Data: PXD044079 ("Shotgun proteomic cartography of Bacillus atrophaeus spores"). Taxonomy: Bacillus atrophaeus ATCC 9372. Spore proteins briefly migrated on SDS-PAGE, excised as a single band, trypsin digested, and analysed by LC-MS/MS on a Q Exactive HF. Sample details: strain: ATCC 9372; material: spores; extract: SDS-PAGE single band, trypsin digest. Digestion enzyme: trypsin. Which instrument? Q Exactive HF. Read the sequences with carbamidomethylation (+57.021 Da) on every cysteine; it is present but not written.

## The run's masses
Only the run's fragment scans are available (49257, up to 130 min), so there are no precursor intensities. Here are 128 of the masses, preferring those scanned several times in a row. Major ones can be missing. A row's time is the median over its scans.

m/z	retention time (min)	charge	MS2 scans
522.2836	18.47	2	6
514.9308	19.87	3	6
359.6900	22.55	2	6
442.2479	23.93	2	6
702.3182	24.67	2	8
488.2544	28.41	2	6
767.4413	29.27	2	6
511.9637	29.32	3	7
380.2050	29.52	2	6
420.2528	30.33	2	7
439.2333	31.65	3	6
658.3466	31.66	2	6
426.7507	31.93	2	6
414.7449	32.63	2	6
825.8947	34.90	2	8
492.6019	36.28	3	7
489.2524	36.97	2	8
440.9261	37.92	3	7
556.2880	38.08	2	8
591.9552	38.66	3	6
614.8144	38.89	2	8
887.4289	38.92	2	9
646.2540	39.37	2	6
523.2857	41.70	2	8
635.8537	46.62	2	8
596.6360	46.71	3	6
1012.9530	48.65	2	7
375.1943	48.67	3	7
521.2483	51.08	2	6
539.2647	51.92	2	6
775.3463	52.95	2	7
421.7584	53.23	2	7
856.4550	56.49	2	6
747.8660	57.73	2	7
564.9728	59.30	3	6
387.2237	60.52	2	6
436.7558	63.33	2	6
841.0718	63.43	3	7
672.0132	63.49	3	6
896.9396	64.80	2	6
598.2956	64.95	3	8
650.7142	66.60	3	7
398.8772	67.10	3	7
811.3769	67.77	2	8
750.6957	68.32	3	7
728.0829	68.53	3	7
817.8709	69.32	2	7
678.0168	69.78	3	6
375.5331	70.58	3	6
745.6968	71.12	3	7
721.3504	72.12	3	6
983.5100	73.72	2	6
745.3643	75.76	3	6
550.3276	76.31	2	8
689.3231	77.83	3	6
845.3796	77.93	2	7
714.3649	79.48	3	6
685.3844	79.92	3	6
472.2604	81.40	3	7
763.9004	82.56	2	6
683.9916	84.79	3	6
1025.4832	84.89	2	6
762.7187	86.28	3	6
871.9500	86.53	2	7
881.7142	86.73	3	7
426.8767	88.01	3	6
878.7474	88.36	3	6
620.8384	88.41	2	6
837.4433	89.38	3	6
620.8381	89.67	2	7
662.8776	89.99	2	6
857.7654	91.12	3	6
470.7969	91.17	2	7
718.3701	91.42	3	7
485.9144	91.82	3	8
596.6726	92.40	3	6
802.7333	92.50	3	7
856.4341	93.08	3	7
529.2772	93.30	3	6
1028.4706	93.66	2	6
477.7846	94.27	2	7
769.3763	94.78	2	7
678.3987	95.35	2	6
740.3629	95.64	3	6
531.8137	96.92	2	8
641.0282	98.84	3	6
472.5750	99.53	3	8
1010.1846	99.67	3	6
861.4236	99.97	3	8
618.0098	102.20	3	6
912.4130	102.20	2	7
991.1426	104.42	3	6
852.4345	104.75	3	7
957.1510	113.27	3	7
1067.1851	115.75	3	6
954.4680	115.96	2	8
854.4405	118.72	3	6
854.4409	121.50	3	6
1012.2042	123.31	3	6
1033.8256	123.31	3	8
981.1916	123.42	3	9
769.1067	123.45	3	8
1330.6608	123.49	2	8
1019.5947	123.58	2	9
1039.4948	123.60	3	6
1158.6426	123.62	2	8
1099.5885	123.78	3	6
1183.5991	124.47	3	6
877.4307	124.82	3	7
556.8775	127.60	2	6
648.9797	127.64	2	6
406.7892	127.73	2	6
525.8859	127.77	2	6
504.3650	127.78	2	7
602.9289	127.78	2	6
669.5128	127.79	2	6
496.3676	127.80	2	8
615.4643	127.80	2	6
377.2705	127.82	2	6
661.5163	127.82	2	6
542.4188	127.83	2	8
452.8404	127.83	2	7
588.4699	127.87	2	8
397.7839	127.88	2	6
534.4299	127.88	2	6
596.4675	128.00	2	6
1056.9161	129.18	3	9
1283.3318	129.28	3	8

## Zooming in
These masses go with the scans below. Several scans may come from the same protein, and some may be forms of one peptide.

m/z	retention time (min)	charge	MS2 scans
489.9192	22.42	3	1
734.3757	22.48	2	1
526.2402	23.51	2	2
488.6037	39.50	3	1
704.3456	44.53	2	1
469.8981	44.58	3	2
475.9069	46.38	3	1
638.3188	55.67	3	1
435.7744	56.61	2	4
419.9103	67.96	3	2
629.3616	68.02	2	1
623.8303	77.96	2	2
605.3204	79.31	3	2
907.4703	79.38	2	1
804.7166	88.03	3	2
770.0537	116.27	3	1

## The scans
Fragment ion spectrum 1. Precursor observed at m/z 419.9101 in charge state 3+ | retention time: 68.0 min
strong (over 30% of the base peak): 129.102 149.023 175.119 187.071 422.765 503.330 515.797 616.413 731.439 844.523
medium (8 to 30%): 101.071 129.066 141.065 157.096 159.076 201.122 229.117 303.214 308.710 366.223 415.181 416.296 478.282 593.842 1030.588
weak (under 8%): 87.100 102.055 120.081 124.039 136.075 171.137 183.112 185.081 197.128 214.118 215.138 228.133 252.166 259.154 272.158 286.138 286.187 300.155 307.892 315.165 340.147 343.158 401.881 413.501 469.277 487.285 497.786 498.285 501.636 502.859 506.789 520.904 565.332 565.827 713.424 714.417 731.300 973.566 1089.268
Best match: AGVGEIDLSIKR (prob. 0.99)
From: Carboxy-terminal processing protease (BATR1942_08490, A0ABM5LXJ9)
Fragment assignments:
101.071 → a2
102.055 → imm. E
129.066 → b2
129.102 → internal-GV-CO
157.096 → internal-GV
159.076 → internal-GE-CO
175.119 → y1
183.112 → internal-LS-H2O
187.071 → internal-GE
201.122 → internal-LS
214.118 → internal-GVG
228.133 → b3
229.117 → internal-ID
252.166 → y4++
286.138 → internal-VGE
286.187 → y2-NH3
300.155 → internal-GEI
303.214 → y2
308.710 → y5++
343.158 → internal-GVGE
366.223 → y6++
415.181 → internal-GEID
416.296 → y3
422.765 → y7++
478.282 → y8-H2O++
487.285 → y8++
503.330 → y4
506.789 → y9-H2O++
515.797 → y9++
565.332 → y10++
593.842 → y11++
616.413 → y5
713.424 → y6-H2O
714.417 → y6-NH3
731.439 → y6
844.523 → y7
973.566 → y8
1030.588 → y9

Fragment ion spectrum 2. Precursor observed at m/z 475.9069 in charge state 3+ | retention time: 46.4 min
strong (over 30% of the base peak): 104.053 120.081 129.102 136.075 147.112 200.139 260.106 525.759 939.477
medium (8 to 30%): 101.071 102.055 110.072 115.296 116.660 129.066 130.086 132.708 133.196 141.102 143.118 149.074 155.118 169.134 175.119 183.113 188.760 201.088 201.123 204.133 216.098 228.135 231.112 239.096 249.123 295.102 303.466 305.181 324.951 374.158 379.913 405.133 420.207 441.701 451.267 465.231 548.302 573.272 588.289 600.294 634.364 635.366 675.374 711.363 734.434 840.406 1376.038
Best match: NIMQVEYKDGTK (prob. 0.99)
From: Carboxy-terminal processing protease (BATR1942_08490, A0ABM5LXJ9)
Fragment assignments:
101.071 → imm. Q
102.055 → imm. E
104.053 → imm. M
129.102 → y1-H2O
130.086 → y1-NH3
136.075 → imm. Y
147.112 → y1
200.139 → a2
228.135 → b2
305.181 → y3
420.207 → y4
525.759 → y9-NH3++
548.302 → y5
711.363 → y6
840.406 → y7
939.477 → y8

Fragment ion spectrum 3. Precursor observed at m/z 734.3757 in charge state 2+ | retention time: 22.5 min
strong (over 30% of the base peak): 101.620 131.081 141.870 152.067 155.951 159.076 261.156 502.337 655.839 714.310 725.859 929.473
Best match: SAGTGDSKFDKLNK (prob. 0.60)
From: Carboxy-terminal processing protease (BATR1942_08490, A0ABM5LXJ9), if the peptide is right
Fragment assignments:
131.081 → a2
159.076 → b2
261.156 → y2
502.337 → y4
725.859 → precursor-NH3++

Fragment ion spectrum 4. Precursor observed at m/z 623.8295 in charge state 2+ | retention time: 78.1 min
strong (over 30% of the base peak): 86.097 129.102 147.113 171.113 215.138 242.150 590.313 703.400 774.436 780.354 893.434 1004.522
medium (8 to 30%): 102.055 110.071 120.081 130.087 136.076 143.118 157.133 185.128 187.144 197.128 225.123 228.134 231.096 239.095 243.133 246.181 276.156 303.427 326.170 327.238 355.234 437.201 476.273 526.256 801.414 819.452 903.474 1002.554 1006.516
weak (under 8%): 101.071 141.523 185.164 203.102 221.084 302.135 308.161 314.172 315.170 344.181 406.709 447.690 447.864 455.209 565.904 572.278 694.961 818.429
Best match: ELTEAINSLEK (prob. 0.99)
From: Carboxy-terminal processing protease (BATR1942_08490, A0ABM5LXJ9)
Fragment assignments:
86.097 → imm. L/I
102.055 → a1
129.102 → y1-H2O
130.087 → y1-NH3
147.113 → y1
157.133 → internal-AI-CO
185.128 → internal-AI
203.102 → internal-TE-CO
215.138 → a2
225.123 → b2-H2O
228.134 → internal-IN
231.096 → internal-TE
243.133 → b2
276.156 → y2
302.135 → internal-TEA
314.172 → internal-EAI
326.170 → b3-H2O
344.181 → b3
455.209 → b4-H2O
476.273 → y4
526.256 → b5-H2O
590.313 → y5
703.400 → y6
774.436 → y7
903.474 → y8
1004.522 → y9

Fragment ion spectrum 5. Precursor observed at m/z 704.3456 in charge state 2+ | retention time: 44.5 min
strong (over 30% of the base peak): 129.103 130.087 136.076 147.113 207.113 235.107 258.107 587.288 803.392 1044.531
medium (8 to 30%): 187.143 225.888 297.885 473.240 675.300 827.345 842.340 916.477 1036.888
Best match: AYEQIKSDYYK (prob. 0.99)
From: Carboxy-terminal processing protease (BATR1942_08490, A0ABM5LXJ9)
Fragment assignments:
129.103 → y1-H2O
130.087 → y1-NH3
136.076 → imm. Y
147.113 → y1
207.113 → a2
235.107 → b2
258.107 → internal-EQ
473.240 → y3
587.288 → y9++
675.300 → y5
803.392 → y6
916.477 → y7
1044.531 → y8

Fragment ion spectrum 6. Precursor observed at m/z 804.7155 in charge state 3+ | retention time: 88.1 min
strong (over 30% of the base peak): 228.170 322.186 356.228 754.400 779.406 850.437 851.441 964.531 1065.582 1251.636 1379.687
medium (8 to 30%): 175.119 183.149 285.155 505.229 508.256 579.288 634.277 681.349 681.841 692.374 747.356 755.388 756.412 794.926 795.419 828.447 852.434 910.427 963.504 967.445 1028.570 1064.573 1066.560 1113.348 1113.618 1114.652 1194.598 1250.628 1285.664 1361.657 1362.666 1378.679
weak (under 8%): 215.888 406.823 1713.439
Best match: none found
Some peaks fit a peptide that may have been co-isolated: VKQGETLASIAADFR (2+, m/z 803.44): y1 175.119, b2 228.170, y2 322.186, b3 356.228, y5 579.288, y6 692.374, y7 779.406, y8 850.437, y10 1064.573

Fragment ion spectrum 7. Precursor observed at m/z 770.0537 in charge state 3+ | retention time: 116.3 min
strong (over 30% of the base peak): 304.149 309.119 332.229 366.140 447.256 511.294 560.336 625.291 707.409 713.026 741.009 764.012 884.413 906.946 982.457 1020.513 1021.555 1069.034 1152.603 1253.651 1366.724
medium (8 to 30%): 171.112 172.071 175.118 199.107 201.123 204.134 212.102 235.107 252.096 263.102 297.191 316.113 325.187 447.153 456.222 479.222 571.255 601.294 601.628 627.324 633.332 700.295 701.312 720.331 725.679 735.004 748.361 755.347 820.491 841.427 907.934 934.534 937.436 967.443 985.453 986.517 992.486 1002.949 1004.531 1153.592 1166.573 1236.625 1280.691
Best match: GNPGGLMDEAITMSNLFIDKGK (prob. 0.90)
From: Carboxy-terminal processing protease (BATR1942_08490, A0ABM5LXJ9)
Fragment assignments:
171.112 → internal-GL
172.071 → b2
204.134 → y2
212.102 → internal-NP
252.096 → b3-NH3
309.119 → b4-NH3
316.113 → internal-DEA
325.187 → internal-PGGL
332.229 → y3
366.140 → b5-NH3
447.153 → internal-MDEA
447.256 → y4
479.222 → b6-NH3
511.294 → y9++
560.336 → y5
571.255 → internal-PGGLMD
627.324 → y11++
707.409 → y6
713.026 → y20+++
820.491 → y7
841.427 → y15++
906.946 → y16++
934.534 → y8
1004.531 → y9-NH3
1020.513 → y19++
1021.555 → y9
1069.034 → y20++
1152.603 → y10
1236.625 → y11-NH3
1253.651 → y11
1366.724 → y12

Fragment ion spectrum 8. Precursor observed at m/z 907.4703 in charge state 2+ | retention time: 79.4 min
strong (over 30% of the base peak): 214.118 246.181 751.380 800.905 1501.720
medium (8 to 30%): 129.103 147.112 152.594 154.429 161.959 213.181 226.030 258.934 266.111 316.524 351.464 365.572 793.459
Best match: VNVNSTYDKAFETVVK (prob. 0.90)
From: Carboxy-terminal processing protease (BATR1942_08490, A0ABM5LXJ9)
Fragment assignments:
129.103 → y1-H2O
147.112 → y1
214.118 → b2
246.181 → y2
751.380 → y13++
800.905 → y14++

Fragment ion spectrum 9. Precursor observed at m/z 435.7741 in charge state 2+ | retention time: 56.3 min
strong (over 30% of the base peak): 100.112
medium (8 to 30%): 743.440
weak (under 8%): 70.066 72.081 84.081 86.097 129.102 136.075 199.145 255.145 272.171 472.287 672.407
Best match: KGITPQVK (prob. 0.40)
From: Carboxy-terminal processing protease (BATR1942_08490, A0ABM5LXJ9), if the peptide is right
Fragment assignments:
70.066 → imm. P
72.081 → imm. V
84.081 → imm. K-NH3
86.097 → imm. L/I
129.102 → y1-H2O

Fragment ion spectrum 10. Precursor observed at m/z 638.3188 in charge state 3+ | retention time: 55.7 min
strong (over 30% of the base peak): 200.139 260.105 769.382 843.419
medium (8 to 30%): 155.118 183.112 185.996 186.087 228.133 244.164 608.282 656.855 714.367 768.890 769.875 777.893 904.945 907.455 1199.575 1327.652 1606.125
Against scan 2, this peptide measures about 487.24 Da heavier. The peaks in common include that scan's b2. Shifted by that mass: scan 2's y4 to 907.455 (y8 here), y7 to 1327.652 (y11 here).
Best match: NIMQVEYKDGTKEVMK (prob. 0.75)
From: Carboxy-terminal processing protease (BATR1942_08490, A0ABM5LXJ9), if the peptide is right
Fragment assignments:
200.139 → a2
228.133 → b2
260.105 → internal-MQ
768.890 → y13-H2O++
769.382 → y13-NH3++
777.893 → y13++
843.419 → y14++
907.455 → y8
1327.652 → y11

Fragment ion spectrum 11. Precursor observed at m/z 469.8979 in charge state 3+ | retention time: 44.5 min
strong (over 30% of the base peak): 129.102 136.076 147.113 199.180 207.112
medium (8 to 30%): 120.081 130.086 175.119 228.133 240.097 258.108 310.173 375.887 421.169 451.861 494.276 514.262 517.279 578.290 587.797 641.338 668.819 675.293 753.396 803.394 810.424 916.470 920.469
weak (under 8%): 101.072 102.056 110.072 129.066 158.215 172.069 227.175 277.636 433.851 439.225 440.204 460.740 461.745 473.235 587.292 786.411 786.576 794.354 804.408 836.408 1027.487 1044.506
The same neutral mass as scan 5, at another charge and at about the same time. Recurring here: scan 5's y1, y3, y5, y6, y7 and y9++.
Best match: AYEQIKSDYYK (prob. 0.99)
From: Carboxy-terminal processing protease (BATR1942_08490, A0ABM5LXJ9)
Fragment assignments:
101.072 → imm. Q
102.056 → imm. E
129.102 → y1-H2O
130.086 → y1-NH3
136.076 → imm. Y
147.113 → y1
207.112 → a2
240.097 → internal-EQ-H2O
258.108 → internal-EQ
310.173 → y2
421.169 → internal-YEQ
473.235 → y3
578.290 → y9-H2O++
587.292 → y9++
668.819 → y10++
675.293 → y5
803.394 → y6
916.470 → y7

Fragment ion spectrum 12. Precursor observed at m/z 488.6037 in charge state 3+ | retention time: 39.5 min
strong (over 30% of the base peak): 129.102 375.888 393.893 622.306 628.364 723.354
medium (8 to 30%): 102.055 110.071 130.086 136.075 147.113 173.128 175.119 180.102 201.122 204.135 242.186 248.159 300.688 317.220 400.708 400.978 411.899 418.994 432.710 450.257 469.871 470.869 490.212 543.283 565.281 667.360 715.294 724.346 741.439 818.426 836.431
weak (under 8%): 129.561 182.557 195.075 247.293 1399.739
Best match: LKETGVLTGDTTTK (prob. 0.99)
From: Carboxy-terminal processing protease (BATR1942_08490, A0ABM5LXJ9)
Fragment assignments:
102.055 → imm. E
129.102 → y1-H2O
130.086 → y1-NH3
147.113 → y1
242.186 → b2
248.159 → y2
450.257 → y4
565.281 → y5
622.306 → y6
628.364 → b6
723.354 → y7
741.439 → b7
818.426 → y8-H2O
836.431 → y8

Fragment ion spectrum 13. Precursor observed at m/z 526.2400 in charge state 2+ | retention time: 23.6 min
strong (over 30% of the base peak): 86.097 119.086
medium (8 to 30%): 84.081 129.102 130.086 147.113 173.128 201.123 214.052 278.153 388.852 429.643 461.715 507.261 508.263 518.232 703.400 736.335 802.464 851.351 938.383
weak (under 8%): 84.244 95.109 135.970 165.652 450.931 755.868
Best match: LSDNDTQMK (prob. 0.99)
From: Carboxy-terminal processing protease (BATR1942_08490, A0ABM5LXJ9)
Fragment assignments:
84.081 → imm. K-NH3
86.097 → imm. L/I
129.102 → y1-H2O
130.086 → y1-NH3
147.113 → y1
173.128 → a2
201.123 → b2
278.153 → y2
507.261 → y4
736.335 → y6
851.351 → y7
938.383 → y8

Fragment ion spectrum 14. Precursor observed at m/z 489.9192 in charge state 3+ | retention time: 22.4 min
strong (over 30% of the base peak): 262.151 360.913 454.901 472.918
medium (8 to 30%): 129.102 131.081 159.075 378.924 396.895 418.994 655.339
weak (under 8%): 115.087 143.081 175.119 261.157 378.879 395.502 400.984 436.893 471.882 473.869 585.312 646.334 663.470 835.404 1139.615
Best match: SAGTGDSKFDKLNK (prob. 0.60)
From: Carboxy-terminal processing protease (BATR1942_08490, A0ABM5LXJ9), if the peptide is right
Fragment assignments:
129.102 → y1-H2O
131.081 → y2++
159.075 → b2
261.157 → y2
646.334 → y12-H2O++
655.339 → y12++

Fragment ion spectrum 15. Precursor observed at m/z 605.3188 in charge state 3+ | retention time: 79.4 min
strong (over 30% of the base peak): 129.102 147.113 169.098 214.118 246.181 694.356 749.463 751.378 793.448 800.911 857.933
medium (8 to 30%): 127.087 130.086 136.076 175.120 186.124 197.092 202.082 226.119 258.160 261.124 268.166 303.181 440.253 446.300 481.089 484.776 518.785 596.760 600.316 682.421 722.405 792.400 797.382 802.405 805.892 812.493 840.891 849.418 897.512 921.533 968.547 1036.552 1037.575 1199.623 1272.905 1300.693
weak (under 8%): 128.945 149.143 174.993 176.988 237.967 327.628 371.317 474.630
Same neutral mass as scan 8, at another charge and at about the same time. Recurring here: scan 8's b2, y1, y2, y13++ and y14++.
Best match: VNVNSTYDKAFETVVK (prob. 0.99)
From: Carboxy-terminal processing protease (BATR1942_08490, A0ABM5LXJ9)
Fragment assignments:
129.102 → y1-H2O
130.086 → y1-NH3
136.076 → imm. Y
147.113 → y1
186.124 → a2
197.092 → b2-NH3
202.082 → internal-NS
214.118 → b2
246.181 → y2
446.300 → y4
518.785 → y9++
600.316 → y10++
694.356 → y12++
722.405 → y6
751.378 → y13++
792.400 → y14-NH3++
793.448 → y7
800.911 → y14++
849.418 → y15-NH3++
857.933 → y15++
921.533 → y8
1199.623 → y10

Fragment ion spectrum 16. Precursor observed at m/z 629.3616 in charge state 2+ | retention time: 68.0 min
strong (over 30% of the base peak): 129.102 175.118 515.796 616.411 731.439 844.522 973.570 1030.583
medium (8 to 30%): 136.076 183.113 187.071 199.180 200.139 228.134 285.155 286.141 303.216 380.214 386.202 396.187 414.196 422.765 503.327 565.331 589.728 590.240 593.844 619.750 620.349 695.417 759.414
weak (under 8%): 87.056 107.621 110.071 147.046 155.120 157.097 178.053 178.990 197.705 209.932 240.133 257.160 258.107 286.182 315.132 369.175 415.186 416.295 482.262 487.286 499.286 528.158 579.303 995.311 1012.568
Same neutral mass as scan 1, in a different charge state and at about the same time. The peaks in common include scan 1's y7, y7++, y8, y8++, y9, y9++, y10++ and y11++.
Best match: AGVGEIDLSIKR (prob. 0.99)
From: Carboxy-terminal processing protease (BATR1942_08490, A0ABM5LXJ9)
Fragment assignments:
129.102 → internal-GV-CO
157.097 → internal-GV
175.118 → y1
187.071 → internal-GE
200.139 → a3
228.134 → b3
257.160 → a4
285.155 → b4
286.182 → y2-NH3
303.216 → y2
386.202 → a5
396.187 → b5-H2O
414.196 → b5
416.295 → y3
422.765 → y7++
487.286 → y8++
503.327 → y4
515.796 → y9++
565.331 → y10++
593.844 → y11++
616.411 → y5
620.349 → precursor-H2O++
731.439 → y6
844.522 → y7
973.570 → y8
1012.568 → y9-H2O
1030.583 → y9

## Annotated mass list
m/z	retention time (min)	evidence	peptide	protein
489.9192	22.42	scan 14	SAGTGDSKFDKLNK (uncertain)	Carboxy-terminal processing protease (A0ABM5LXJ9), if the peptide is right
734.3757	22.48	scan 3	SAGTGDSKFDKLNK (uncertain)	Carboxy-terminal processing protease (A0ABM5LXJ9), if the peptide is right
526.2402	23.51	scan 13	LSDNDTQMK	Carboxy-terminal processing protease (A0ABM5LXJ9)
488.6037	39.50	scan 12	LKETGVLTGDTTTK	Carboxy-terminal processing protease (A0ABM5LXJ9)
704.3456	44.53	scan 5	AYEQIKSDYYK	Carboxy-terminal processing protease (A0ABM5LXJ9)
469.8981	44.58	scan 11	AYEQIKSDYYK	Carboxy-terminal processing protease (A0ABM5LXJ9)
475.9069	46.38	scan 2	NIMQVEYKDGTK	Carboxy-terminal processing protease (A0ABM5LXJ9)
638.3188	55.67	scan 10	NIMQVEYKDGTKEVMK (uncertain)	Carboxy-terminal processing protease (A0ABM5LXJ9), if the peptide is right
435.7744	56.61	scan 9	KGITPQVK (only a guess)	Carboxy-terminal processing protease (A0ABM5LXJ9), if the peptide is right
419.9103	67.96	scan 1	AGVGEIDLSIKR	Carboxy-terminal processing protease (A0ABM5LXJ9)
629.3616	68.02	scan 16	AGVGEIDLSIKR	Carboxy-terminal processing protease (A0ABM5LXJ9)
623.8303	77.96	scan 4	ELTEAINSLEK	Carboxy-terminal processing protease (A0ABM5LXJ9)
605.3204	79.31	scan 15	VNVNSTYDKAFETVVK	Carboxy-terminal processing protease (A0ABM5LXJ9)
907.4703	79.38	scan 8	VNVNSTYDKAFETVVK	Carboxy-terminal processing protease (A0ABM5LXJ9)
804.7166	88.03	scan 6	unlabelled	-
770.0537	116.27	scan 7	GNPGGLMDEAITMSNLFIDKGK	Carboxy-terminal processing protease (A0ABM5LXJ9)

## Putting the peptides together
- Scans 1, 2, 4, 5, 7, 8, 11, 12, 13, 15 and 16: 8 peptides of Carboxy-terminal processing protease (BATR1942_08490, A0ABM5LXJ9). These scans cover residues 50-60, 174-185, 217-227, 239-272, 403-418, 426-439 and 448-456 of its 466 residues. Scans 3, 9, 10 and 14 may belong here too.